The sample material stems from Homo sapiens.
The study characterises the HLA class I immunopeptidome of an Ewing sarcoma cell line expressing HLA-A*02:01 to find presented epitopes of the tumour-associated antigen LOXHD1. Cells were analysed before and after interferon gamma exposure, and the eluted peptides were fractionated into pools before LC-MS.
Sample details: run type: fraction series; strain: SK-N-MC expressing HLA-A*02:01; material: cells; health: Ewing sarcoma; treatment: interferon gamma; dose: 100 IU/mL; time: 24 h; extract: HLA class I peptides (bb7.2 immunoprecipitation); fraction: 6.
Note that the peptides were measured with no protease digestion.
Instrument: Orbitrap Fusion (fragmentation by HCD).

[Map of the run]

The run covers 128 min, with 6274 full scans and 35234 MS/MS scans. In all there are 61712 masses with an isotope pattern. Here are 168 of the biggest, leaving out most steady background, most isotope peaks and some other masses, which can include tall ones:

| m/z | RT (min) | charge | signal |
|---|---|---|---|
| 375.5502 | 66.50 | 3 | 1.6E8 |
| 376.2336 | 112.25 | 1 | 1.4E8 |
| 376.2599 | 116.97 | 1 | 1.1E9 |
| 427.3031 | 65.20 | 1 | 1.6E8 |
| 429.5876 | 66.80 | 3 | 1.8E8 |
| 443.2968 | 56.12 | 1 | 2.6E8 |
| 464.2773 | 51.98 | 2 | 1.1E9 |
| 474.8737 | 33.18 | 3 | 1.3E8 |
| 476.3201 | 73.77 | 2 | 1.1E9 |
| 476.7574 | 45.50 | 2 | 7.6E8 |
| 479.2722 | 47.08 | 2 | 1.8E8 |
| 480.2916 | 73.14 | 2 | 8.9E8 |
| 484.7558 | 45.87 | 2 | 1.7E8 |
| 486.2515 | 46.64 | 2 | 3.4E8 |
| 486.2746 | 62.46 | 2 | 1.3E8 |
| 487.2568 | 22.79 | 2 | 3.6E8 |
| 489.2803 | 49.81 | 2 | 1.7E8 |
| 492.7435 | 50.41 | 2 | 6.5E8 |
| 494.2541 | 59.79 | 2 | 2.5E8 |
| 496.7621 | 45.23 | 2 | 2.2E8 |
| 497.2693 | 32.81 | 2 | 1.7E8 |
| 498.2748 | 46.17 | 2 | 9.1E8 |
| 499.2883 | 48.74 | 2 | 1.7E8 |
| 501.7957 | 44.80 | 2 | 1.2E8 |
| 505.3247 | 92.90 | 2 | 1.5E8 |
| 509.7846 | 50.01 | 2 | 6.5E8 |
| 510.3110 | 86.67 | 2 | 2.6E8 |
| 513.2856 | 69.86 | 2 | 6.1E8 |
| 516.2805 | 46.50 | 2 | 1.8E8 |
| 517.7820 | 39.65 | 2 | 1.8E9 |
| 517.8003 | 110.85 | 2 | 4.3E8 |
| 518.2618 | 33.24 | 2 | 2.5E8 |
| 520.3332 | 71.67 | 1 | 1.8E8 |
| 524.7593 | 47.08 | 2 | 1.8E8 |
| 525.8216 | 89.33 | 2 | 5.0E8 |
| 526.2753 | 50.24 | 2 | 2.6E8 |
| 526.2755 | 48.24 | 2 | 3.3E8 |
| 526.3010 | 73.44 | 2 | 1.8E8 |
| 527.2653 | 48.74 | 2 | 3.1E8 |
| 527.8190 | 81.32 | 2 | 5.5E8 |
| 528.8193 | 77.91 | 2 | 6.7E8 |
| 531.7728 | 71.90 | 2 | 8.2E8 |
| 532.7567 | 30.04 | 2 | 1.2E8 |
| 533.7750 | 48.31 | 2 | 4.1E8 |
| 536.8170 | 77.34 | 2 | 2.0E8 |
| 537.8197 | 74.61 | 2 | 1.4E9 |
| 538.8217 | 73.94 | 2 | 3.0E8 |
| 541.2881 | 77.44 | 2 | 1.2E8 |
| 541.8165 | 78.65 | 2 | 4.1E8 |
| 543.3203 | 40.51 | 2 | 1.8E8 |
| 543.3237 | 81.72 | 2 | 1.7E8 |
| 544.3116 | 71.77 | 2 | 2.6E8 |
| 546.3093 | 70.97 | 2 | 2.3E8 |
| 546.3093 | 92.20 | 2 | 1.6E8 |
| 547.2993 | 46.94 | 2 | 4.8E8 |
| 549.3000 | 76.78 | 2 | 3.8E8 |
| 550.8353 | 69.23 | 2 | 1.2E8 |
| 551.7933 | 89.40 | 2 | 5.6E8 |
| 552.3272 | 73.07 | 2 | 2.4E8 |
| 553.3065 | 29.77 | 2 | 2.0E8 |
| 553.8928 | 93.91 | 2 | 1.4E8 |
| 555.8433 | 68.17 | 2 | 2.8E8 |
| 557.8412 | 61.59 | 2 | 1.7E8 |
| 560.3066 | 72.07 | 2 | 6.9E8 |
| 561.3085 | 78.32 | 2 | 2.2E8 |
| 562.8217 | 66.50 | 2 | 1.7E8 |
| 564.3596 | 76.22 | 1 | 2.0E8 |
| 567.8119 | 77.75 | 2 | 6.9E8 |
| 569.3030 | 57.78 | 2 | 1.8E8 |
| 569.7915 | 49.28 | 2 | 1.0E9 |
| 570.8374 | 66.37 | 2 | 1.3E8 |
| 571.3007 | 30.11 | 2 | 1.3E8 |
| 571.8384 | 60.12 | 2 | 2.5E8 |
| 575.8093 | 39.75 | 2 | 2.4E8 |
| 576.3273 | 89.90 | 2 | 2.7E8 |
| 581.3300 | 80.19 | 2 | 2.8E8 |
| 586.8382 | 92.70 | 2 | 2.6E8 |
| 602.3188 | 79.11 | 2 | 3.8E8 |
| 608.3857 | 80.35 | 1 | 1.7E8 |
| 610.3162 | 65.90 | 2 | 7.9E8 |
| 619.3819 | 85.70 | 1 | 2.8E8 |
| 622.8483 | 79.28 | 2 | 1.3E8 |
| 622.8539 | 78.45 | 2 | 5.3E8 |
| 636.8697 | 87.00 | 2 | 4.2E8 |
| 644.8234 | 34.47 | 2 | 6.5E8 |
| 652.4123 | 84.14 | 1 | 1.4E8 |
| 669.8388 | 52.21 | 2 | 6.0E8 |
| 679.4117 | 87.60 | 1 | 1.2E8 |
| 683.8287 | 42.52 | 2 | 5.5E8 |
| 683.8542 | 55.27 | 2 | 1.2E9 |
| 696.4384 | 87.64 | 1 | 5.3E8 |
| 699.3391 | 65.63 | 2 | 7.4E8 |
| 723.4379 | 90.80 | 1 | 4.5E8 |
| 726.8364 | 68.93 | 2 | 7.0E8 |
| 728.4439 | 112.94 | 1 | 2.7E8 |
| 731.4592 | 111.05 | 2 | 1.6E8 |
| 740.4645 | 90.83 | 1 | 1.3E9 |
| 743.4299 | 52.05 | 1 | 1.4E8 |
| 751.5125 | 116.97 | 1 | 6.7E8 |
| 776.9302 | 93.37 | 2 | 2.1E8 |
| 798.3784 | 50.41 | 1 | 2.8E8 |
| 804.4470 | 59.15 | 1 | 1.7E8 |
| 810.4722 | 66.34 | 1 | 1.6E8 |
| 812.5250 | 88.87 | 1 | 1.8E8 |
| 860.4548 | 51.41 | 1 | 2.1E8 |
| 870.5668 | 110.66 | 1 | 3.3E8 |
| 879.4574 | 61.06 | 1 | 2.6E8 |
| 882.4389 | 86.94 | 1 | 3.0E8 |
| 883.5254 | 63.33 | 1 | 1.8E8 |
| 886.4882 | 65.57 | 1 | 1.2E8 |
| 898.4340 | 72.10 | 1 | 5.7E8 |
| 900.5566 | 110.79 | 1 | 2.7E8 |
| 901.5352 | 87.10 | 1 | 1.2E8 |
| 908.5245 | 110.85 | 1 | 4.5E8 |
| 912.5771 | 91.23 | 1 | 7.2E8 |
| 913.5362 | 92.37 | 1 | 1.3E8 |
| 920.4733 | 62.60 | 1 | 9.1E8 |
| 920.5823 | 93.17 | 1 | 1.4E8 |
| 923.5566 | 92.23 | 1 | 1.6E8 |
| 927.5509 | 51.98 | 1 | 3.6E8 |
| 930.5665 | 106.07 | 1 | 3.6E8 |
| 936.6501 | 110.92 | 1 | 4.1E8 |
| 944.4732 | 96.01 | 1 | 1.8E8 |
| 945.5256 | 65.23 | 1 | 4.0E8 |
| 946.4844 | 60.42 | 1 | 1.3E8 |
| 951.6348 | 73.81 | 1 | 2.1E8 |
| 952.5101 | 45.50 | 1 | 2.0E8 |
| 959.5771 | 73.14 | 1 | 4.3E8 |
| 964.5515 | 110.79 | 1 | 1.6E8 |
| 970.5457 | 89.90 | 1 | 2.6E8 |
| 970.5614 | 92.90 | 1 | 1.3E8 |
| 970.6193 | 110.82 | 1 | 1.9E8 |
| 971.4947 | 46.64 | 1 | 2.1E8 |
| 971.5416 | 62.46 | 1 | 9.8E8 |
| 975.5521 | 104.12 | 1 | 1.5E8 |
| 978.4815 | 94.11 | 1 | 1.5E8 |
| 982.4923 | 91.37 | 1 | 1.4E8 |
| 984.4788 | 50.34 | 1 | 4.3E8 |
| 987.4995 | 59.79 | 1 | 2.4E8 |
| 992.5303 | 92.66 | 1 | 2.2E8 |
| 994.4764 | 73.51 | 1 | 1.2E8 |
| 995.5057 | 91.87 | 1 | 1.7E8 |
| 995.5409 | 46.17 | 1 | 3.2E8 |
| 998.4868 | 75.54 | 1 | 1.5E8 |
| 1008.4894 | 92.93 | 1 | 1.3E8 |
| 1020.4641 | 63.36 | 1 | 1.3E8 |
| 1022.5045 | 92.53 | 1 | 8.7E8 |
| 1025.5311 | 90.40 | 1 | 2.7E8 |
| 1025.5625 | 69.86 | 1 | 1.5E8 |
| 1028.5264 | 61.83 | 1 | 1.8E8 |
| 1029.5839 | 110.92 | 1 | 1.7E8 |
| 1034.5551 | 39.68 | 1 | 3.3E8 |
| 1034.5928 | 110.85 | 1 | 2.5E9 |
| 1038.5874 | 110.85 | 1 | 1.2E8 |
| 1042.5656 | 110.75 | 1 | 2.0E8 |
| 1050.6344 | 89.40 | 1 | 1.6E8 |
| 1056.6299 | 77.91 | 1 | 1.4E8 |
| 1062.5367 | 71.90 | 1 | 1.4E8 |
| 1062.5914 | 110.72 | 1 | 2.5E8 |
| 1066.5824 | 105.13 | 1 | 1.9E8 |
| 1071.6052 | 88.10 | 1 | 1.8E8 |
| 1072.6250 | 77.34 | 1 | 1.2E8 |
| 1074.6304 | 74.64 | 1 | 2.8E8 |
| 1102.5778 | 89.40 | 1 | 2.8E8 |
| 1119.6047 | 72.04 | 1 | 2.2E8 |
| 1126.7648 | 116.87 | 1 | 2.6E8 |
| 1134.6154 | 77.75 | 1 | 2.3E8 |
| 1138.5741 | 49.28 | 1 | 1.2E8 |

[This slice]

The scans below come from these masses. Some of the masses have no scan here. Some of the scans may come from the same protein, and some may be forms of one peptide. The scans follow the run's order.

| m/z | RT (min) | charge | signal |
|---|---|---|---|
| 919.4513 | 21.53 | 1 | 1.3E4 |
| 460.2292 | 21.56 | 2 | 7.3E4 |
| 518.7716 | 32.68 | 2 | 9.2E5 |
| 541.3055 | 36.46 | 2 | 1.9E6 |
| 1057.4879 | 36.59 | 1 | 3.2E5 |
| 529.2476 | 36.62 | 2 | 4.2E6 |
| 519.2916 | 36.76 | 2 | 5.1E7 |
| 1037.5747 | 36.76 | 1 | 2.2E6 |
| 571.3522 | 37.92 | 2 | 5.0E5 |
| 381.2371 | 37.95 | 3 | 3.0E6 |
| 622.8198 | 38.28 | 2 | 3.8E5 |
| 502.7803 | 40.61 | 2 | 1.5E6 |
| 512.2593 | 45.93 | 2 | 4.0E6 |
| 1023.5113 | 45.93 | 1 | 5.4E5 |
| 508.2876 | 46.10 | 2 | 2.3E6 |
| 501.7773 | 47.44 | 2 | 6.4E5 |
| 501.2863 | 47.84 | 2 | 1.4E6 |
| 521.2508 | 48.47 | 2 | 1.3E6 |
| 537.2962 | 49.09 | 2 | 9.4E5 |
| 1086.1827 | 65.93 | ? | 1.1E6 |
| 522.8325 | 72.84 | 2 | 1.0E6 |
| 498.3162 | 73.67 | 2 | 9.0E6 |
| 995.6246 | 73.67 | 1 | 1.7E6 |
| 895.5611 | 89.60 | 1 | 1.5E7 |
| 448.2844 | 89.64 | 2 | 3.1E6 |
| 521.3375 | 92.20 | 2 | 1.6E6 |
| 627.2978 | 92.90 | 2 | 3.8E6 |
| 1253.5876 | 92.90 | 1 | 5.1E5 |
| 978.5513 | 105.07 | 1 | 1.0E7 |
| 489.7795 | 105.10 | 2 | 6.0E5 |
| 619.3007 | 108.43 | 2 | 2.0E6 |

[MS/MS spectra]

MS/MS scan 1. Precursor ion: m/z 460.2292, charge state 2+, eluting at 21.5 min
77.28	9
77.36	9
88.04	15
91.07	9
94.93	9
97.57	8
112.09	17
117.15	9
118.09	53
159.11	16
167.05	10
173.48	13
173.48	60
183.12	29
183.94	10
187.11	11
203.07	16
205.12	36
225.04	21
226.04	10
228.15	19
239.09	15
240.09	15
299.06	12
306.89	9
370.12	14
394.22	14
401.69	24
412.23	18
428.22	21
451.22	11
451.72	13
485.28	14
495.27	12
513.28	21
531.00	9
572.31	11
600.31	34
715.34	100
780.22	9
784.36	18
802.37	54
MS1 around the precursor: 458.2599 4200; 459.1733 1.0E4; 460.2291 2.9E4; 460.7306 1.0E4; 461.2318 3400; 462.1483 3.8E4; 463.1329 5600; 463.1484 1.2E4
Annotation:
* 118.09 = y1 +V
* 205.12 = y2 +S
* 228.15 = b2 +RA
* 412.23 = b4 +PS
* 513.28 = b5 +T
* 600.31 = b6 +S
* 715.34 = b7 +D
* 802.37 = b8 +S
* 401.69 = b8(2+)
* 187.11 = y2-H2O
* 394.22 = b4-H2O
* 495.27 = b5-H2O
* 784.36 = b8-H2O
* 572.31 = a6
* 451.22 = precursor-H2O(2+)
* 203.07 = int. SD
* 88.04 = imm. D
* 112.09 = imm. R-NH3
Candidate sequences:
1. RAPSTSDSV (confidence 99%)
From: Transcription elongation factor A protein 1 (TCEA1, P23193)

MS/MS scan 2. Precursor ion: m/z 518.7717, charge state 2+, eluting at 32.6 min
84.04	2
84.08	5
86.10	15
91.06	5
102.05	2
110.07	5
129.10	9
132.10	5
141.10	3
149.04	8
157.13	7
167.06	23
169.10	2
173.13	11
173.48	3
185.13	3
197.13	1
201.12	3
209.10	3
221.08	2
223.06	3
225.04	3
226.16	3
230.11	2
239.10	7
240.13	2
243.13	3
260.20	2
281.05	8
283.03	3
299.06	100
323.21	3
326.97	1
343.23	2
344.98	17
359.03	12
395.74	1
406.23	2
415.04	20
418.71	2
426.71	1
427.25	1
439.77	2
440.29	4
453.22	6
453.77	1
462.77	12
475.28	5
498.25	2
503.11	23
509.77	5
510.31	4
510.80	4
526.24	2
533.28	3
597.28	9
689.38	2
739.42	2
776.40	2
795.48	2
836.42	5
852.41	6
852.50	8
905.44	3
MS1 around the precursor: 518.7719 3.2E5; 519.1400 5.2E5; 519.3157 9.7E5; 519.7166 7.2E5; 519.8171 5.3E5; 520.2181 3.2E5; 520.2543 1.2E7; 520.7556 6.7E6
Annotation:
* 132.10 = y1 +L
* 260.20 = y2 +K
* 852.41 = y7
* 426.71 = y7(2+)
* 185.13 = b2 +AL
* 905.44 = b8
* 453.22 = b8(2+)
* 157.13 = a2
* 509.77 = precursor-H2O(2+)
* 84.04 = imm. E-H2O
* 84.08 = imm. K-NH3
* 86.10 = imm. L/I
* 102.05 = imm. E
Candidate sequences:
1. ALSM(ox)ETQKL (confidence 45%)
2. SLM(ox)KTQAEL (confidence 20%)
The fragments do not clearly separate these candidates.
From: Chromosome alignment-maintaining phosphoprotein 1 (CHAMP1, Q96JM3), if the peptide is right

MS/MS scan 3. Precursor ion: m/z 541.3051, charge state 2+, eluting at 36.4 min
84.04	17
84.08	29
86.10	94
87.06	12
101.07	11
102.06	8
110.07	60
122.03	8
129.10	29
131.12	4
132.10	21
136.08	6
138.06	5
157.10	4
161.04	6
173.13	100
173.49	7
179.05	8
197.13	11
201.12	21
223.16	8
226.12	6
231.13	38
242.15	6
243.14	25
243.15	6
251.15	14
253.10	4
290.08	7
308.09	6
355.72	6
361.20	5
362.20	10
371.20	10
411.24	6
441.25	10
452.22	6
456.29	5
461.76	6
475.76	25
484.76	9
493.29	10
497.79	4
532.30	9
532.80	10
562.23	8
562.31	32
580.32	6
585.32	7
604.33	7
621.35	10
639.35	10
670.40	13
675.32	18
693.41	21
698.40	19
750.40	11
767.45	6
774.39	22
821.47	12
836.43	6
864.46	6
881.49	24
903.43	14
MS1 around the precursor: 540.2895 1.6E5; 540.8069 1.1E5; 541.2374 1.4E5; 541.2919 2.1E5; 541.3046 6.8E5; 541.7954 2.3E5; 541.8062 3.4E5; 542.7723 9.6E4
Annotation:
* 132.10 = y1 +L
* 639.35 = y5
* 767.45 = y6 +K
* 881.49 = y7 +N
* 441.25 = y7(2+)
* 497.79 = y8(2+) +L
* 201.12 = b2 +SL
* 580.32 = b5 +NKH
* 693.41 = b6 +L
* 821.47 = b7 +Q
* 411.24 = b7(2+)
* 475.76 = b8(2+) +E
* 243.14 = y2-H2O
* 371.20 = y3-H2O
* 864.46 = y7-NH3
* 562.31 = b5-H2O
* 173.13 = a2
* 532.30 = precursor-H2O(2+)
* 532.80 = precursor-NH3(2+)
* 223.16 = int. HL-CO
* 242.15 = int. LQ
* 243.15 = int. NK
* 251.15 = int. HL
* 493.29 = int. LNKH
* 84.04 = imm. E-H2O
* 84.08 = imm. K-NH3
* 86.10 = imm. L/I
* 87.06 = imm. N
* 101.07 = imm. Q
* 102.06 = imm. E
* 110.07 = imm. H
Candidate sequences:
1. SLNKHLQEL (confidence 99%)
From: DNA topoisomerase I, mitochondrial (TOP1MT, Q969P6)

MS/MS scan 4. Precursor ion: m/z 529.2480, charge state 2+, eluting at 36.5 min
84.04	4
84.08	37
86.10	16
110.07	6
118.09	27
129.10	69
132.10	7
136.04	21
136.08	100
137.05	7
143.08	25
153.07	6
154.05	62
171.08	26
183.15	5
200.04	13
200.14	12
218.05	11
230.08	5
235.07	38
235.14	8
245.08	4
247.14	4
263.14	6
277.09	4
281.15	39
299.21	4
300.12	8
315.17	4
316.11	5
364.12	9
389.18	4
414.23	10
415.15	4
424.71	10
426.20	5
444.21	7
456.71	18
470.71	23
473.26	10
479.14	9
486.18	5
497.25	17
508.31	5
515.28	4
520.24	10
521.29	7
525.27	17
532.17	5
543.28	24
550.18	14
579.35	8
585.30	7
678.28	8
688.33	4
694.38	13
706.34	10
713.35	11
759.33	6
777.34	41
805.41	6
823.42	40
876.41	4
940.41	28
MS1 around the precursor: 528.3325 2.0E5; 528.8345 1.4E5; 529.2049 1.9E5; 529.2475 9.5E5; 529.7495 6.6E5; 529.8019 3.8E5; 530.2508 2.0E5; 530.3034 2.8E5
Annotation:
* 118.09 = y1 +V
* 281.15 = y2 +Y
* 508.31 = y4 +KV
* 579.35 = y5 +A
* 694.38 = y6 +D
* 823.42 = y7 +E
* 235.07 = b2 +SM(ox)
* 364.12 = b3 +E
* 479.14 = b4 +D
* 550.18 = b5 +A
* 678.28 = b6 +K
* 777.34 = b7 +V
* 389.18 = b7(2+)
* 940.41 = b8 +Y
* 470.71 = b8(2+)
* 263.14 = y2-H2O
* 805.41 = y7-H2O
* 171.08 = b2-CH4SO
* 300.12 = b3-CH4SO
* 415.15 = b4-CH4SO
* 486.18 = b5-CH4SO
* 532.17 = b5-H2O
* 713.35 = b7-CH4SO
* 759.33 = b7-H2O
* 876.41 = b8-CH4SO
* 497.25 = precursor-CH4SO(2+)
* 520.24 = precursor-H2O(2+)
* 200.14 = int. AK
* 245.08 = int. ED
* 277.09 = int. M(ox)E
* 299.21 = int. AKV
* 315.17 = int. DAK
* 316.11 = int. EDA
* 414.23 = int. DAKV
* 444.21 = int. EDAK
* 84.04 = imm. E-H2O
* 84.08 = imm. K-NH3
* 136.08 = imm. Y
Candidate sequences:
1. SM(ox)EDAKVYV (confidence 99%)
From: Thioredoxin domain-containing protein 5 (TXNDC5, Q8NBS9)

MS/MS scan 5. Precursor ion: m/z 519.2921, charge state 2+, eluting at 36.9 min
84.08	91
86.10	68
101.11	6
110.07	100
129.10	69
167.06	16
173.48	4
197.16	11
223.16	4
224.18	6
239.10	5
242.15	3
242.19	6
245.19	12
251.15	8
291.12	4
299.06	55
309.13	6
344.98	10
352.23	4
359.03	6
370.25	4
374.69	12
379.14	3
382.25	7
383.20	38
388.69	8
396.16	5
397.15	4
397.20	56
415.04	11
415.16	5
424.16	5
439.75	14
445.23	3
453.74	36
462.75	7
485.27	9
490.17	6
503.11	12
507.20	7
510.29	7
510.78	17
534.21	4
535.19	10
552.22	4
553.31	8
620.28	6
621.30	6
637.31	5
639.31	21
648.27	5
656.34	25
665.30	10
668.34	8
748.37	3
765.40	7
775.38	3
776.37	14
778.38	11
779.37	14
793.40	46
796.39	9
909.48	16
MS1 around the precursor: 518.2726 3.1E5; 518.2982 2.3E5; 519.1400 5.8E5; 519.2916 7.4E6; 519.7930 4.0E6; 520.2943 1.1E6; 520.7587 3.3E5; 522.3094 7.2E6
Annotation:
* 245.19 = y2 +LL
* 382.25 = y3 +H
* 553.31 = y5 +GN
* 668.34 = y6 +D
* 796.39 = y7 +Q
* 909.48 = y8 +L
* 242.19 = b2 +KL
* 370.25 = b3 +Q
* 485.27 = b4 +D
* 656.34 = b6 +GN
* 793.40 = b7 +H
* 397.20 = b7(2+)
* 453.74 = b8(2+) +L
* 778.38 = y7-H2O
* 779.37 = y7-NH3
* 224.18 = b2-H2O
* 352.23 = b3-H2O
* 639.31 = b6-NH3
* 775.38 = b7-H2O
* 776.37 = b7-NH3
* 388.69 = b7-NH3(2+)
* 445.23 = b8-NH3(2+)
* 101.11 = a1
* 765.40 = a7
* 510.29 = precursor-H2O(2+)
* 510.78 = precursor-NH3(2+)
* 223.16 = int. HL-CO
* 242.15 = int. LQ
* 251.15 = int. HL
* 309.13 = int. GNH
* 415.16 = int. QDGN
* 424.16 = int. DGNH
* 84.08 = imm. K-NH3
* 86.10 = imm. L/I
* 110.07 = imm. H
Candidate sequences:
1. KLQDGNHLL (confidence 99%)
From: Glutathione S-transferase A4 (GSTA4, O15217)

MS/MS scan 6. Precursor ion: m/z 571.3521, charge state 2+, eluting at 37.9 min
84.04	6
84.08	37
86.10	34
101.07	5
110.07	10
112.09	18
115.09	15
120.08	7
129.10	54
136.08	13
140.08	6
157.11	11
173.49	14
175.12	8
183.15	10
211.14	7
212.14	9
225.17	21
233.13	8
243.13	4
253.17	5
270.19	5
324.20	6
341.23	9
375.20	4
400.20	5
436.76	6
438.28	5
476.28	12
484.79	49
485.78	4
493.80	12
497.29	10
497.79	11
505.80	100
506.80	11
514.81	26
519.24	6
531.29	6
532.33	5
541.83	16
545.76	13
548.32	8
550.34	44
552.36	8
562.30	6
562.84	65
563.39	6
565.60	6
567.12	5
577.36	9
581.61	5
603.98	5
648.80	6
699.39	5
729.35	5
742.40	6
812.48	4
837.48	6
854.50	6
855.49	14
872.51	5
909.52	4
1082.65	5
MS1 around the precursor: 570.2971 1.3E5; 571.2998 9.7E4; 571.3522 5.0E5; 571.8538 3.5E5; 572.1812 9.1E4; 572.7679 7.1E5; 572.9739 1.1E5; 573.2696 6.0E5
Annotation:
* 548.32 = y4
* 872.51 = y7 +APR
* 436.76 = y7(2+)
* 270.19 = b2 +RI
* 341.23 = b3 +A
* 438.28 = b4 +P
* 854.50 = b7 +RPY
* 505.80 = b8(2+) +R
* 531.29 = y4-NH3
* 855.49 = y7-NH3
* 484.79 = y8-NH3(2+)
* 253.17 = b2-NH3
* 324.20 = b3-NH3
* 577.36 = b5-NH3
* 837.48 = b7-NH3
* 497.29 = b8-NH3(2+)
* 562.84 = precursor-NH3(2+)
* 86.10 = imm. L/I
* 112.09 = imm. R-NH3
* 136.08 = imm. Y
Candidate sequences:
1. RIAPRPYRL (confidence 99%)
From: Protein SON (SON, P18583)

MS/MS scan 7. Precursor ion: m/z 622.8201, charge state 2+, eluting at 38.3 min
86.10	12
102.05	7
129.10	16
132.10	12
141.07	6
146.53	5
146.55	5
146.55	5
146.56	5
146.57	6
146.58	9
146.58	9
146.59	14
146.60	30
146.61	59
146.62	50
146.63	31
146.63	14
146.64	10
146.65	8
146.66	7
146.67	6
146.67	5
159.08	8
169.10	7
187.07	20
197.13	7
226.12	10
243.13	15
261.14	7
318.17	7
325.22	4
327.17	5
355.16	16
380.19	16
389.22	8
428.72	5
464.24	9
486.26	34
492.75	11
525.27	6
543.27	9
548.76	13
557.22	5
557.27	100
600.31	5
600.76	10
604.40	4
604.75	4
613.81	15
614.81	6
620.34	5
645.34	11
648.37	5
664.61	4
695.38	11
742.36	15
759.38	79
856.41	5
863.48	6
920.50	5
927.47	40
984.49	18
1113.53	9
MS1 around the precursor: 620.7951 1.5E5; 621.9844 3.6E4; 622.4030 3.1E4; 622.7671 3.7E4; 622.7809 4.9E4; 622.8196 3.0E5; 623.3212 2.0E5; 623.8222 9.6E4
Annotation:
* 132.10 = y1 +L
* 261.14 = y2 +E
* 318.17 = y3 +G
* 486.26 = y5 +PA
* 856.41 = y8 +QQN
* 389.22 = b3 +KLM(ox)
* 645.34 = b5 +QQ
* 759.38 = b6 +N
* 380.19 = b6(2+)
* 428.72 = b7(2+) +P
* 927.47 = b8 +A
* 464.24 = b8(2+)
* 984.49 = b9 +G
* 492.75 = b9(2+)
* 1113.53 = b10 +E
* 557.27 = b10(2+)
* 243.13 = y2-H2O
* 325.22 = b3-CH4SO
* 695.38 = b6-CH4SO
* 742.36 = b6-NH3
* 863.48 = b8-CH4SO
* 920.50 = b9-CH4SO
* 548.76 = b10-NH3(2+)
* 613.81 = precursor-H2O(2+)
* 159.08 = int. GE-CO
* 169.10 = int. PA
* 187.07 = int. GE
* 226.12 = int. PAG
* 355.16 = int. PAGE
* 86.10 = imm. L/I
* 102.05 = imm. E
Candidate sequences:
1. KLM(ox)QQNPAGEL (confidence 99%)
From: Arginyl-tRNA--protein transferase 1 (ATE1, O95260)

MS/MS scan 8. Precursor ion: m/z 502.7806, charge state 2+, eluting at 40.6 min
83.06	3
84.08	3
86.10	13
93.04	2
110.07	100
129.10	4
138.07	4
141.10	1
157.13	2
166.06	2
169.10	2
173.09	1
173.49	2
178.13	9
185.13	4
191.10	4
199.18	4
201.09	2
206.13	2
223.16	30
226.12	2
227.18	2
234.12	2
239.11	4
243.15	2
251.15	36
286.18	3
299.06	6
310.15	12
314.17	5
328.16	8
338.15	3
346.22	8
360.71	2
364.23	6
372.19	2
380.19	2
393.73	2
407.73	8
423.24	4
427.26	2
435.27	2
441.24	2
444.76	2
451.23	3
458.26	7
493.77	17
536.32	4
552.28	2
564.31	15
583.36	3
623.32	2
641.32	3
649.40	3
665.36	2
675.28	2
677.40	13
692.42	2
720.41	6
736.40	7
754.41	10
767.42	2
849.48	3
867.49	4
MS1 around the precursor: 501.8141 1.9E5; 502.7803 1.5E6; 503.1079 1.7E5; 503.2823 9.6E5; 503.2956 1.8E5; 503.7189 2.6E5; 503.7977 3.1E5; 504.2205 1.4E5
Annotation:
* 191.10 = y2 +TA
* 328.16 = y3 +H
* 441.24 = y4 +I
* 641.32 = y6 +AE
* 754.41 = y7 +I
* 867.49 = y8 +L
* 251.15 = b2 +HL
* 364.23 = b3 +I
* 435.27 = b4 +A
* 564.31 = b5 +E
* 677.40 = b6 +I
* 407.73 = b7(2+) +H
* 458.26 = b8(2+) +T
* 173.09 = y2-H2O
* 310.15 = y3-H2O
* 423.24 = y4-H2O
* 552.28 = y5-H2O
* 623.32 = y6-H2O
* 736.40 = y7-H2O
* 849.48 = y8-H2O
* 346.22 = b3-H2O
* 223.16 = a2
* 536.32 = a5
* 649.40 = a6
* 493.77 = precursor-H2O(2+)
* 157.13 = int. IA-CO
* 185.13 = int. IA
* 199.18 = int. LI-CO
* 201.09 = int. AE
* 227.18 = int. LI
* 239.11 = int. HT
* 314.17 = int. IAE
* 380.19 = int. EIH
* 427.26 = int. LIAE
* 451.23 = int. AEIH
* 86.10 = imm. L/I
* 110.07 = imm. H
Candidate sequences:
1. HLIAEIHTA (confidence 99%)
From: Parathyroid hormone-related protein (PTHLH, P12272)

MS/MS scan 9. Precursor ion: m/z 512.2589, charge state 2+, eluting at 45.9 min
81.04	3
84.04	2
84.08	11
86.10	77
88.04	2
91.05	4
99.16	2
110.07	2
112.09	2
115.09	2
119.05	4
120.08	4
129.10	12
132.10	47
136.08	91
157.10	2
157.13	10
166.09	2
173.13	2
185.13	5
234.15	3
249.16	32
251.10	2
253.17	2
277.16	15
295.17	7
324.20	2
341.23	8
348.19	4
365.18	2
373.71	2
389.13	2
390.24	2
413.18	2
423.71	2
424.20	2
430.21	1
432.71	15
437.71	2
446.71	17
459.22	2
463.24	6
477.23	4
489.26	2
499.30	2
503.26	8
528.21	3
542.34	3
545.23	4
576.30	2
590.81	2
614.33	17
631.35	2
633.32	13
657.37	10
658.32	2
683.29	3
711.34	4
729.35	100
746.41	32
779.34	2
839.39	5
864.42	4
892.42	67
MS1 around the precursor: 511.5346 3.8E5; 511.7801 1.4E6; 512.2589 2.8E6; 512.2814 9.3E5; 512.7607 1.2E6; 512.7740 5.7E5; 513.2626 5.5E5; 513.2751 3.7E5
Annotation:
* 132.10 = y1 +I
* 295.17 = y2 +Y
* 683.29 = y6
* 839.39 = y7 +R
* 185.13 = b2 +AL
* 341.23 = b3 +R
* 499.30 = b5 +TG
* 614.33 = b6 +D
* 729.35 = b7 +D
* 365.18 = b7(2+)
* 892.42 = b8 +Y
* 446.71 = b8(2+)
* 277.16 = y2-H2O
* 324.20 = b3-NH3
* 711.34 = b7-H2O
* 437.71 = b8-H2O(2+)
* 157.13 = a2
* 864.42 = a8
* 503.26 = precursor-H2O(2+)
* 389.13 = int. TGDD
* 430.21 = int. RTGD
* 86.10 = imm. L/I
* 88.04 = imm. D
* 112.09 = imm. R-NH3
* 136.08 = imm. Y
Candidate sequences:
1. ALRTGDDYI (confidence 99%)
From: Transcription elongation factor A protein 1 (TCEA1, P23193)

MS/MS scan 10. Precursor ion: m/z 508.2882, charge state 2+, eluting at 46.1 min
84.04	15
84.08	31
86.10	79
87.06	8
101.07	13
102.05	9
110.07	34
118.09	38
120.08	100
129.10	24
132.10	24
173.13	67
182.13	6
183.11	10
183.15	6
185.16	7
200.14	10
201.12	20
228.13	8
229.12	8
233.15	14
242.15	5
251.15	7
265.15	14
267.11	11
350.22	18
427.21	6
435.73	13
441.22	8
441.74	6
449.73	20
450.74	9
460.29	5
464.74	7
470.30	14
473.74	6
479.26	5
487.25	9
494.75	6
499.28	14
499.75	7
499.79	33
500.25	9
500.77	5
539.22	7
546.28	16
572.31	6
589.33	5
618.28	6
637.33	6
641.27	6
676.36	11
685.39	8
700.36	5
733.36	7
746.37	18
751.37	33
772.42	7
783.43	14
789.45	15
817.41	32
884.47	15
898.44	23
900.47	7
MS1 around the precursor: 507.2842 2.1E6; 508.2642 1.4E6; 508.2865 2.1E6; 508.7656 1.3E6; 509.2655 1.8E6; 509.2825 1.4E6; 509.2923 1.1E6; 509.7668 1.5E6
Annotation:
* 132.10 = y1 +L
* 233.15 = y2 +T
* 546.28 = y5 +PSE
* 470.30 = b4
* 783.43 = b7 +PSE
* 884.47 = b8 +T
* 499.28 = precursor-H2O(2+)
* 84.04 = imm. E-H2O
* 84.08 = imm. K-NH3
* 86.10 = imm. L/I
* 102.05 = imm. E
Candidate sequences:
1. KVLEPSETL (confidence 90%)
From: Protein SON (SON, P18583)
Probably co-isolated: VLHEGTNFV [z=2] - y1 118.09, y2 265.15, b3 350.22, b4 479.26, b6 637.33, b7 751.37, b8 898.44

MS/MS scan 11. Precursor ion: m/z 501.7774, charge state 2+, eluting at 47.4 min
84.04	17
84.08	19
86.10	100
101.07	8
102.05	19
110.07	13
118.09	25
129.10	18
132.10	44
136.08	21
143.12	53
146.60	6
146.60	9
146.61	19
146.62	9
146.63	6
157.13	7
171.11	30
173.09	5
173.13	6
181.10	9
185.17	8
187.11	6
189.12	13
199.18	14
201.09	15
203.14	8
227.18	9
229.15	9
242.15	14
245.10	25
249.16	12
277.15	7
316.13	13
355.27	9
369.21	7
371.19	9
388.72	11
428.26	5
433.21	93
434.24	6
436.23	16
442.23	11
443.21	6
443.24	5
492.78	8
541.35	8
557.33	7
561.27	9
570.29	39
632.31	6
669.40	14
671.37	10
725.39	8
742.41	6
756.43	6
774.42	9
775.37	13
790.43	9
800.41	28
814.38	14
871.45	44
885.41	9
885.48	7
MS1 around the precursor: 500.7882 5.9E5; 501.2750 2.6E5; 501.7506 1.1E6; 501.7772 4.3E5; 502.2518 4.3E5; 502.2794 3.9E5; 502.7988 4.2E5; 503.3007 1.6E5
Annotation:
* 132.10 = y1 +L
* 203.14 = y2 +A
* 355.27 = b3 +KLI
* 557.33 = b5 +SD
* 671.37 = b6 +N
* 800.41 = b7 +E
* 871.45 = b8 +A
* 436.23 = b8(2+)
* 492.78 = precursor-H2O(2+)
* 84.04 = imm. E-H2O
* 84.08 = imm. K-NH3
* 86.10 = imm. L/I
* 102.05 = imm. E
Candidate sequences:
1. KLISDNEAL (confidence 98%)
From: Zinc finger protein 40 (HIVEP1, P15822)
Probably co-isolated: GLAEAQPM(ox)AV [z=2] - y1 118.09, b2 171.11, y2 189.12, b3 242.15, b4 371.19, y4 433.21, b5 442.23, y5 561.27, b6 570.29, y6 632.31, b8 814.38, b9 885.41

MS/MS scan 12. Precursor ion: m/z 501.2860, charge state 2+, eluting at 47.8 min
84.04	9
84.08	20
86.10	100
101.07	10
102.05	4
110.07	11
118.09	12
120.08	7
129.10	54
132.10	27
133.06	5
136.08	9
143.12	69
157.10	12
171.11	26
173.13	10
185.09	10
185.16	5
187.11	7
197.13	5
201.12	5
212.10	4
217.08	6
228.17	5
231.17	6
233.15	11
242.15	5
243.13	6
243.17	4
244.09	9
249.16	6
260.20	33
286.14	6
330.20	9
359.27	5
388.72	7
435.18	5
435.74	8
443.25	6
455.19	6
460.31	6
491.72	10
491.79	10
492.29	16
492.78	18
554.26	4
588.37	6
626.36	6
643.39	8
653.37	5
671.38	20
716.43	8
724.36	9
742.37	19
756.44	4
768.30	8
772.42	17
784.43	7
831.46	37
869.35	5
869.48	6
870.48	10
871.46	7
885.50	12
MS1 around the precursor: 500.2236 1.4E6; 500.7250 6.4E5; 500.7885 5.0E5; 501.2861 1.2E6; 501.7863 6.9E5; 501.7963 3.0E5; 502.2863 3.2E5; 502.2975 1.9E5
Annotation:
* 132.10 = y1 +L
* 260.20 = y2 +K
* 359.27 = y3 +V
* 460.31 = y4 +T
* 588.37 = y5 +Q
* 716.43 = y6 +Q
* 831.46 = y7 +D
* 171.11 = b2 +GL
* 286.14 = b3 +D
* 742.37 = b7
* 870.48 = b8 +K
* 435.74 = b8(2+)
* 243.17 = y2-NH3
* 724.36 = b7-H2O
* 143.12 = a2
* 492.29 = precursor-H2O(2+)
* 173.13 = int. TV-CO
* 201.12 = int. TV
* 228.17 = int. VK
* 244.09 = int. DQ
* 84.04 = imm. Q-NH3
* 84.08 = imm. K-NH3
* 86.10 = imm. L/I
* 101.07 = imm. Q
Candidate sequences:
1. GLDQQTVKL (confidence 99%)
From: Pleckstrin homology domain-containing family M member 2 (PLEKHM2, Q8IWE5)

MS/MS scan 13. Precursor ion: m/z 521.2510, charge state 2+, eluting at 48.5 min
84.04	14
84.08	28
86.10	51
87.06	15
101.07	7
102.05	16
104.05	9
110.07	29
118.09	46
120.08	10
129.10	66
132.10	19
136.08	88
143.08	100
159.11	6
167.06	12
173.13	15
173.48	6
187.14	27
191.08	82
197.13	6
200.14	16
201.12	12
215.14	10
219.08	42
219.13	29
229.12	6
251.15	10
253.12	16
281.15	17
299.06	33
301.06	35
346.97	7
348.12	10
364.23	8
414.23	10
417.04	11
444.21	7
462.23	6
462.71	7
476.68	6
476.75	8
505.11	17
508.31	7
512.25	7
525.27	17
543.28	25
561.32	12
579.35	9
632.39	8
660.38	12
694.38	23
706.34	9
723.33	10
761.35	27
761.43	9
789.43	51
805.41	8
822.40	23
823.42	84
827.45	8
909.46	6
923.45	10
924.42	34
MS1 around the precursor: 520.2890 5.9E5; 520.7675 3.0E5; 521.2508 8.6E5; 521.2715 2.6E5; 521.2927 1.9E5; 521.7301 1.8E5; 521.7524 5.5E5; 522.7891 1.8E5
Relative to scan 4, this peptide measures about 15.99 Da lighter. Recurring here: scan 4's y1, y2, y4, y5, y6 and y7. Moved by the same mass, divided by the ion's charge: that scan's b2 to 219.08, b3 to 348.12, b7 to 761.35, b8 to 924.42, b8(2+) to 462.71.
Annotation:
* 118.09 = y1 +V
* 281.15 = y2 +Y
* 508.31 = y4 +KV
* 579.35 = y5 +A
* 694.38 = y6 +D
* 823.42 = y7 +E
* 219.08 = b2 +SM
* 348.12 = b3 +E
* 761.35 = b7
* 924.42 = b8 +Y
* 462.71 = b8(2+)
* 805.41 = y7-H2O
* 191.08 = a2
* 512.25 = precursor-H2O(2+)
* 414.23 = int. DAKV
* 444.21 = int. EDAK
* 84.04 = imm. E-H2O
* 84.08 = imm. K-NH3
* 102.05 = imm. E
* 104.05 = imm. M
* 136.08 = imm. Y
Candidate sequences:
1. SMEDAKVYV (confidence 99%)
From: Thioredoxin domain-containing protein 5 (TXNDC5, Q8NBS9)

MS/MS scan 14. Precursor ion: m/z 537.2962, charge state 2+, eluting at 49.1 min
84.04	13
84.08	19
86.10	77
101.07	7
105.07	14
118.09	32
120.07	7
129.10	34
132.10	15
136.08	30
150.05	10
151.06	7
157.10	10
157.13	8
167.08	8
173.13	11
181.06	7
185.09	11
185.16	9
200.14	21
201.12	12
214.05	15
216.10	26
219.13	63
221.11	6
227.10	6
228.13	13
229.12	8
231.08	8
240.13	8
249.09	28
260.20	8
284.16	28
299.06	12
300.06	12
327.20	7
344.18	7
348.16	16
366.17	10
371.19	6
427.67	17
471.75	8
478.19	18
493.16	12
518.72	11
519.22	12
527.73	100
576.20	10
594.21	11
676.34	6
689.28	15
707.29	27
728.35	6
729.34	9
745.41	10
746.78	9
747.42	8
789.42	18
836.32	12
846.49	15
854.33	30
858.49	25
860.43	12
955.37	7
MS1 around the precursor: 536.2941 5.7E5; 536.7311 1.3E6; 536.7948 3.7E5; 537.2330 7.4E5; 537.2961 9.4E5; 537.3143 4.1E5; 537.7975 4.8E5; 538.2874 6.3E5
Annotation:
* 132.10 = y1 +L
* 260.20 = y2 +K
* 745.41 = y6
* 858.49 = y7 +L
* 216.10 = b2 +SQ
* 471.75 = b8(2+)
* 84.04 = imm. E-H2O
* 84.08 = imm. K-NH3
* 86.10 = imm. L/I
* 101.07 = imm. Q
Candidate sequences:
1. SQLEQVEKL (confidence 90%)
From: Zinc finger protein 596 (ZNF596, Q8TC21)

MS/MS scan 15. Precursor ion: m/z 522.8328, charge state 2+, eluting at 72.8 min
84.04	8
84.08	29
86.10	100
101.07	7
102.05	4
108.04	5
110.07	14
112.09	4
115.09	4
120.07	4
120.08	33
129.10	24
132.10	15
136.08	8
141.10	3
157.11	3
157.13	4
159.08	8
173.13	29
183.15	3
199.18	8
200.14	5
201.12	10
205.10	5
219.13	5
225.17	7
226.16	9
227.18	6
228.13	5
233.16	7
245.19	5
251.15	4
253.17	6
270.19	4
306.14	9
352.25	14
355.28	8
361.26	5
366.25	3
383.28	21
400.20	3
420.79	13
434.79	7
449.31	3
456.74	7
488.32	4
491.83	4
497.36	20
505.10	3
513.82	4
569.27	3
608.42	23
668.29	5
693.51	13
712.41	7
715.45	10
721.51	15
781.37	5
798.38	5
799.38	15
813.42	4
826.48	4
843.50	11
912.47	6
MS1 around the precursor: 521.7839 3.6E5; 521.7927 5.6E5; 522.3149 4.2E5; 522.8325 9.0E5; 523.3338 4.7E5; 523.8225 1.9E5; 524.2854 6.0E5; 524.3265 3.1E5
Annotation:
* 120.07 = y1 +T
* 270.19 = b2 +RL
* 383.28 = b3 +L
* 608.42 = b5 +PK
* 721.51 = b6 +L
* 361.26 = b6(2+)
* 434.79 = b7(2+) +F
* 102.05 = y1-H2O
* 159.08 = y2-H2O
* 306.14 = y3-H2O
* 253.17 = b2-NH3
* 366.25 = b3-NH3
* 352.25 = b6-H2O(2+)
* 355.28 = a3
* 693.51 = a6
* 513.82 = precursor-H2O(2+)
* 199.18 = int. LL-CO
* 205.10 = int. FG
* 226.16 = int. PK
* 227.18 = int. LL
* 84.08 = imm. K-NH3
* 86.10 = imm. L/I
* 112.09 = imm. R-NH3
* 120.08 = imm. F
Candidate sequences:
1. RLLPKLFGT (confidence 99%)
From: Ubiquitin carboxyl-terminal hydrolase 34 (USP34, Q70CQ2)

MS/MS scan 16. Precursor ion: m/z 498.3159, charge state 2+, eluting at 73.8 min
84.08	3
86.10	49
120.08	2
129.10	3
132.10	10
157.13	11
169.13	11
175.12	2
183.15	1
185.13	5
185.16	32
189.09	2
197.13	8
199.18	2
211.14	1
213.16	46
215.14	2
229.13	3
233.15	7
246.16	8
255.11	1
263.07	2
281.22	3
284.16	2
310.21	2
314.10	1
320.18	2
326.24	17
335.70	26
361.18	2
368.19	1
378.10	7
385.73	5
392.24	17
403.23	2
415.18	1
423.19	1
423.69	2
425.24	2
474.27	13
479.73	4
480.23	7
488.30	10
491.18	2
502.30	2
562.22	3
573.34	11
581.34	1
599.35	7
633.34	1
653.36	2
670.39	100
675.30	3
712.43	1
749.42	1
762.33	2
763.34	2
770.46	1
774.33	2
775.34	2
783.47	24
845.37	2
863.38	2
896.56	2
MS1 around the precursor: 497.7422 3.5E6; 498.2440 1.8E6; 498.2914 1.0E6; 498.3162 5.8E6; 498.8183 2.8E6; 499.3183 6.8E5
Annotation:
* 246.16 = y2 +RA
* 361.18 = y3 +D
* 474.27 = y4 +L
* 573.34 = y5 +V
* 670.39 = y6 +P
* 335.70 = y6(2+)
* 783.47 = y7 +L
* 392.24 = y7(2+)
* 896.56 = y8 +L
* 213.16 = b2 +VL
* 326.24 = b3 +L
* 229.13 = y2-NH3
* 653.36 = y6-NH3
* 185.16 = a2
* 169.13 = int. PV-CO
* 183.15 = int. LP-CO
* 197.13 = int. PV
* 211.14 = int. LP
* 310.21 = int. LPV
* 425.24 = int. PVLD
* 581.34 = int. PVLDR
* 86.10 = imm. L/I
Candidate sequences:
1. VLLPVLDRA (confidence 99%)
From: Complement factor D (CFD, P00746)
Probably co-isolated: ALDDM(ox)ISTL [z=2] - y1 132.10, b2 185.13, y2 233.15, y3 320.18, b4 415.18, b5 562.22, b6 675.30, b7 762.33, b8 863.38

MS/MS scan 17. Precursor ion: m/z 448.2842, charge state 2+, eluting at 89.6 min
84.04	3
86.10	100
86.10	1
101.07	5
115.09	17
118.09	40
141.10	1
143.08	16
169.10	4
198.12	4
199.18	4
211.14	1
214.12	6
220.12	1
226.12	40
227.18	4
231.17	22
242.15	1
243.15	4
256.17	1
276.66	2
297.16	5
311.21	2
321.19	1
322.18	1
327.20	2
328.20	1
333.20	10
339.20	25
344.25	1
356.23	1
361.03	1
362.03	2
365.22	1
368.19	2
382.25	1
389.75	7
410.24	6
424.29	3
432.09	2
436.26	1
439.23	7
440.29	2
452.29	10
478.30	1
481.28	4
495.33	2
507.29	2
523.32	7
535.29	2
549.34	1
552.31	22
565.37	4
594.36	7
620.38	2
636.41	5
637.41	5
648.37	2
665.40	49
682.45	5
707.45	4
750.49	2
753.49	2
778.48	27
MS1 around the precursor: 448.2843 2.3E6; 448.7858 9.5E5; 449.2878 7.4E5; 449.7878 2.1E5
Annotation:
* 118.09 = y1 +V
* 231.17 = y2 +I
* 344.25 = y3 +L
* 682.45 = y6 +PQL
* 753.49 = y7 +A
* 143.08 = b2 +AA
* 214.12 = b3 +A
* 439.23 = b5 +PQ
* 552.31 = b6 +L
* 665.40 = b7 +L
* 778.48 = b8 +I
* 535.29 = b6-NH3
* 648.37 = b7-NH3
* 115.09 = a2
* 637.41 = a7
* 750.49 = a8
* 141.10 = int. AP-CO
* 169.10 = int. AP
* 198.12 = int. PQ-CO
* 199.18 = int. LL-CO
* 226.12 = int. PQ
* 227.18 = int. LL
* 242.15 = int. QL
* 297.16 = int. APQ
* 339.20 = int. PQL
* 368.19 = int. AAPQ
* 410.24 = int. APQL
* 452.29 = int. PQLL
* 565.37 = int. PQLLI
* 84.04 = imm. Q-NH3
* 86.10 = imm. L/I
* 101.07 = imm. Q
Candidate sequences:
1. AAAPQLLIV (confidence 99%)
From: Bone marrow stromal antigen 2 (BST2, Q10589)

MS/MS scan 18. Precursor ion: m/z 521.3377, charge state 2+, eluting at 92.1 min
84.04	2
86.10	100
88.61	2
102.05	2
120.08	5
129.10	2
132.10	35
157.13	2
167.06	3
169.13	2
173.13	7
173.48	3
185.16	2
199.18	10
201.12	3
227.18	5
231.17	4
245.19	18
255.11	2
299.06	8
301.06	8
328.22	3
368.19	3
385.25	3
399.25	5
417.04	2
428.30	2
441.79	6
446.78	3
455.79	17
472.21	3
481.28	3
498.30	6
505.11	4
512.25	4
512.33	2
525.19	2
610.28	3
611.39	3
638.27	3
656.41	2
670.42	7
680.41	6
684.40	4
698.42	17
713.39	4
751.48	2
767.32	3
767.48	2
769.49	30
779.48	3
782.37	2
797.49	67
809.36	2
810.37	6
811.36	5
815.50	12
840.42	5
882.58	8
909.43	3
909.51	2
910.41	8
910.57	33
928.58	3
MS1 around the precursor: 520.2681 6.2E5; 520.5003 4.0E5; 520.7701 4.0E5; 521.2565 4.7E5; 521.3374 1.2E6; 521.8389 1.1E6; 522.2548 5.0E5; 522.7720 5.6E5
Annotation:
* 132.10 = y1 +L
* 245.19 = y2 +L
* 815.50 = y7
* 928.58 = y8 +L
* 227.18 = b2 +LL
* 498.30 = b4 +DR
* 611.39 = b5 +L
* 698.42 = b6 +S
* 797.49 = b7 +V
* 399.25 = b7(2+)
* 910.57 = b8 +L
* 455.79 = b8(2+)
* 481.28 = b4-NH3
* 680.41 = b6-H2O
* 779.48 = b7-H2O
* 446.78 = b8-H2O(2+)
* 199.18 = a2
* 670.42 = a6
* 769.49 = a7
* 882.58 = a8
* 512.33 = precursor-H2O(2+)
* 173.13 = int. LS-CO
* 201.12 = int. LS
* 86.10 = imm. L/I
Candidate sequences:
1. LLDRLSVLL (confidence 99%)
From: ADP-ribosylation factor-like protein 6 (ARL6, Q9H0F7)

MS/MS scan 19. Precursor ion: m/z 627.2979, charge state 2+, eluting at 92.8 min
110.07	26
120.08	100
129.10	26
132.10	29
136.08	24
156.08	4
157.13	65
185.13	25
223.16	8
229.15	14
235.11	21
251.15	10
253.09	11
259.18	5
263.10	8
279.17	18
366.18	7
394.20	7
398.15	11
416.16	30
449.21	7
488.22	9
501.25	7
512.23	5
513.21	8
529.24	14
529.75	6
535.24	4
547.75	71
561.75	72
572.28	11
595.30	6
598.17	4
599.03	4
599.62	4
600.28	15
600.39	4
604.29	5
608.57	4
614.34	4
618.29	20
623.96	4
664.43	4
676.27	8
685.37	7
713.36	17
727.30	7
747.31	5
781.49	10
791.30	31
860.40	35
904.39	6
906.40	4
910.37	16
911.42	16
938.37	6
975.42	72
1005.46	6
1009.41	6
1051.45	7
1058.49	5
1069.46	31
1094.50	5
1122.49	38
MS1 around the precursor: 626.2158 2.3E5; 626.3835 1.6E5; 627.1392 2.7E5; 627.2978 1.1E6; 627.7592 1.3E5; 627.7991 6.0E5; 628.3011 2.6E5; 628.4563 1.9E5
Annotation:
* 132.10 = y1 +L
* 279.17 = y2 +F
* 394.20 = y3 +D
* 906.40 = y7
* 1069.46 = y8 +Y
* 535.24 = y8(2+)
* 185.13 = b2 +AL
* 600.28 = b5 +YDH
* 713.36 = b6 +L
* 860.40 = b7 +M(ox)
* 975.42 = b8 +D
* 488.22 = b8(2+)
* 1122.49 = b9 +F
* 561.75 = b9(2+)
* 1005.46 = y8-CH4SO
* 1051.45 = y8-H2O
* 911.42 = b8-CH4SO
* 1058.49 = b9-CH4SO
* 157.13 = a2
* 572.28 = a5
* 685.37 = a6
* 1094.50 = a9
* 595.30 = precursor-CH4SO(2+)
* 618.29 = precursor-H2O(2+)
* 223.16 = int. HL-CO
* 235.11 = int. DF-CO
* 251.15 = int. HL
* 253.09 = int. DH
* 263.10 = int. DF
* 366.18 = int. DHL
* 416.16 = int. YDH
* 513.21 = int. DHLM(ox)
* 529.24 = int. LYDH
* 110.07 = imm. H
* 120.08 = imm. F
* 136.08 = imm. Y
Candidate sequences:
1. ALYDHLM(ox)DFL (confidence 99%)
From: Complement component 1 Q subcomponent-binding protein, mitochondrial (C1QBP, Q07021)

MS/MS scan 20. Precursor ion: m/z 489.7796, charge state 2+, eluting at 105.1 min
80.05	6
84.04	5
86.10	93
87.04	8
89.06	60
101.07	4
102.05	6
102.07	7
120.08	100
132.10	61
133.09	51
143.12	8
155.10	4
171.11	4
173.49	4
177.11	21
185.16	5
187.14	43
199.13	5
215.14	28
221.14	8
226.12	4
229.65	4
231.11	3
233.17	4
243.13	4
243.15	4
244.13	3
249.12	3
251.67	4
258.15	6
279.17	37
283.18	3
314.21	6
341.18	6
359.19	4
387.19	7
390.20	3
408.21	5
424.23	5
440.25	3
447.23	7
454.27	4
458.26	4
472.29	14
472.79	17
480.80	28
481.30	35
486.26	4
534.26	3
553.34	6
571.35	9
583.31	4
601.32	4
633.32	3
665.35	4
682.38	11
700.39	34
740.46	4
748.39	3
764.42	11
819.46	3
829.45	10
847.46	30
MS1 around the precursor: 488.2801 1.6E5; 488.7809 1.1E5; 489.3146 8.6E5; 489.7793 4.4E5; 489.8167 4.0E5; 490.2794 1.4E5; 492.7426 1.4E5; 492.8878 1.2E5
Annotation:
* 132.10 = y1 +I
* 279.17 = y2 +F
* 408.21 = y3 +E
* 665.35 = y6 +SGL
* 764.42 = y7 +V
* 215.14 = b2 +TL
* 314.21 = b3 +V
* 458.26 = b5 +SG
* 571.35 = b6 +L
* 700.39 = b7 +E
* 847.46 = b8 +F
* 390.20 = y3-H2O
* 440.25 = b5-H2O
* 553.34 = b6-H2O
* 682.38 = b7-H2O
* 829.45 = b8-H2O
* 187.14 = a2
* 819.46 = a8
* 143.12 = int. GL-CO
* 171.11 = int. GL
* 226.12 = int. VSG-H2O
* 243.13 = int. LE
* 244.13 = int. VSG
* 258.15 = int. SGL
* 387.19 = int. SGLE
* 447.23 = int. GLEF
* 84.04 = imm. E-H2O
* 86.10 = imm. L/I
* 102.05 = imm. E
* 120.08 = imm. F
Candidate sequences:
1. TLVSGLEFI (confidence 99%)
From: Pleckstrin homology domain-containing family M member 2 (PLEKHM2, Q8IWE5)

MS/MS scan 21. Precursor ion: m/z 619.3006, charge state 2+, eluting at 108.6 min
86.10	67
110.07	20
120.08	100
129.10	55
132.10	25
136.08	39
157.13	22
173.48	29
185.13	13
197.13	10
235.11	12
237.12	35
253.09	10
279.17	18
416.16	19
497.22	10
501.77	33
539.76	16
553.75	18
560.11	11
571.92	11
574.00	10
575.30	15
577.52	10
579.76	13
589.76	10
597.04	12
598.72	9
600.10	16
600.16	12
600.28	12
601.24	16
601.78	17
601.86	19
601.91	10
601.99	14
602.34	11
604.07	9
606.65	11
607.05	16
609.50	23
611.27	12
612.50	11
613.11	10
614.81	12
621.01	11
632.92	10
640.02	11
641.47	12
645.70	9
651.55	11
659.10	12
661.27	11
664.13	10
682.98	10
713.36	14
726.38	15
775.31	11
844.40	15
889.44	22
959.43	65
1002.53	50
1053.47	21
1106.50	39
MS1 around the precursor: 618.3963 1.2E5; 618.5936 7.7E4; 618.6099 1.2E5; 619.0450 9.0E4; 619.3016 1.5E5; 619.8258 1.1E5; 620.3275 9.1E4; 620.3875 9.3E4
Compared with scan 19, the neutral mass is about 15.99 Da lighter. The peaks in common include scan 19's b2, b5, b6, y1 and y2. Shifted by that mass, divided by the ion's charge: scan 19's b7 to 844.40, b8 to 959.43, b9 to 1106.50, b9(2+) to 553.75, y8 to 1053.47.
Annotation:
* 132.10 = y1 +L
* 279.17 = y2 +F
* 1053.47 = y8
* 185.13 = b2 +AL
* 600.28 = b5 +YDH
* 713.36 = b6 +L
* 844.40 = b7 +M
* 959.43 = b8 +D
* 1106.50 = b9 +F
* 553.75 = b9(2+)
* 157.13 = a2
* 416.16 = int. YDH
* 497.22 = int. DHLM
* 86.10 = imm. L/I
* 110.07 = imm. H
* 120.08 = imm. F
* 136.08 = imm. Y
Candidate sequences:
1. ALYDHLMDFL (confidence 99%)
From: Complement component 1 Q subcomponent-binding protein, mitochondrial (C1QBP, Q07021)

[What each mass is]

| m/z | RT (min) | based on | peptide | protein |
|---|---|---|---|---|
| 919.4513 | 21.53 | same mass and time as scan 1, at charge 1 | RAPSTSDSV | TCEA1 |
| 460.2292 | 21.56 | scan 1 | RAPSTSDSV | TCEA1 |
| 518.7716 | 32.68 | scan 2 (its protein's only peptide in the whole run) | ALSM(ox)ETQKL (only a guess) | CHAMP1, if the peptide is right (rests on one peptide) |
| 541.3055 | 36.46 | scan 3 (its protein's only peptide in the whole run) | SLNKHLQEL | TOP1MT (rests on one peptide) |
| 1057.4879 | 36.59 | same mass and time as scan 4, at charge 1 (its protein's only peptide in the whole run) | SM(ox)EDAKVYV | TXNDC5 (rests on one peptide) |
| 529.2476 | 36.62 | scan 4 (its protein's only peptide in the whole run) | SM(ox)EDAKVYV | TXNDC5 (rests on one peptide) |
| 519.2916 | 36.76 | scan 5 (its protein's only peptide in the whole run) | KLQDGNHLL | GSTA4 (rests on one peptide) |
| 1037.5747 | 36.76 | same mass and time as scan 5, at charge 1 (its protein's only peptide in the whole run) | KLQDGNHLL | GSTA4 (rests on one peptide) |
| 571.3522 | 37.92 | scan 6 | RIAPRPYRL | SON |
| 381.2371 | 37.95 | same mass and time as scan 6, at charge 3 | RIAPRPYRL | SON |
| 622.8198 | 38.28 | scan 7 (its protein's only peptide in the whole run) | KLM(ox)QQNPAGEL | ATE1 (rests on one peptide) |
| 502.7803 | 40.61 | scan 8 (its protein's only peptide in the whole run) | HLIAEIHTA | PTHLH (rests on one peptide) |
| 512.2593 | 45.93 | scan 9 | ALRTGDDYI | TCEA1 |
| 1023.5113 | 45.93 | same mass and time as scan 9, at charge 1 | ALRTGDDYI | TCEA1 |
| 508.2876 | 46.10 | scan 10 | KVLEPSETL | SON |
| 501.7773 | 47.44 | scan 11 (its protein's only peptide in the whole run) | KLISDNEAL | HIVEP1 (rests on one peptide) |
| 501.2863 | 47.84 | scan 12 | GLDQQTVKL | PLEKHM2 |
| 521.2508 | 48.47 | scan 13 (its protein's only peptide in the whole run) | SMEDAKVYV | TXNDC5 (rests on one peptide) |
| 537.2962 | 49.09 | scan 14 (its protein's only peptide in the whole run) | SQLEQVEKL | ZNF596 (rests on one peptide) |
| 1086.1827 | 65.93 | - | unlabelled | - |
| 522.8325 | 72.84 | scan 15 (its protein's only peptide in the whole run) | RLLPKLFGT | USP34 (rests on one peptide) |
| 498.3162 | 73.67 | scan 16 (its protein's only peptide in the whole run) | VLLPVLDRA | CFD (rests on one peptide) |
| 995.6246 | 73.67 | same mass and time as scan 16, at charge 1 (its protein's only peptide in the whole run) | VLLPVLDRA | CFD (rests on one peptide) |
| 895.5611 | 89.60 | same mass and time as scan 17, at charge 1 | AAAPQLLIV | BST2 |
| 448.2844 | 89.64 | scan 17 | AAAPQLLIV | BST2 |
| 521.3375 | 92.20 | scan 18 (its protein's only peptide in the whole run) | LLDRLSVLL | ARL6 (rests on one peptide) |
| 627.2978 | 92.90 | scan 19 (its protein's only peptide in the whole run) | ALYDHLM(ox)DFL | C1QBP (rests on one peptide) |
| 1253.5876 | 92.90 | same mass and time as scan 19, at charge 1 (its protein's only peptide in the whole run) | ALYDHLM(ox)DFL | C1QBP (rests on one peptide) |
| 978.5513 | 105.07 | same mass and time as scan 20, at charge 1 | TLVSGLEFI | PLEKHM2 |
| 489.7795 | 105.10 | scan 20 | TLVSGLEFI | PLEKHM2 |
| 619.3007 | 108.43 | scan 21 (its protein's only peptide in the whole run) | ALYDHLMDFL | C1QBP (rests on one peptide) |

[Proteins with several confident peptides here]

- Scans 1 and 9: 2 peptides of Transcription elongation factor A protein 1 (TCEA1, P23193). These scans cover residues 132-140 and 151-159 of its 301 residues.
- Scans 6 and 10: 2 peptides of Protein SON (SON, P18583). These scans cover residues 298-306 and 978-986 of its 2426 residues.
- Scans 12 and 20: 2 peptides of Pleckstrin homology domain-containing family M member 2 (PLEKHM2, Q8IWE5). These scans cover residues 141-149 and 664-672 of its 1019 residues.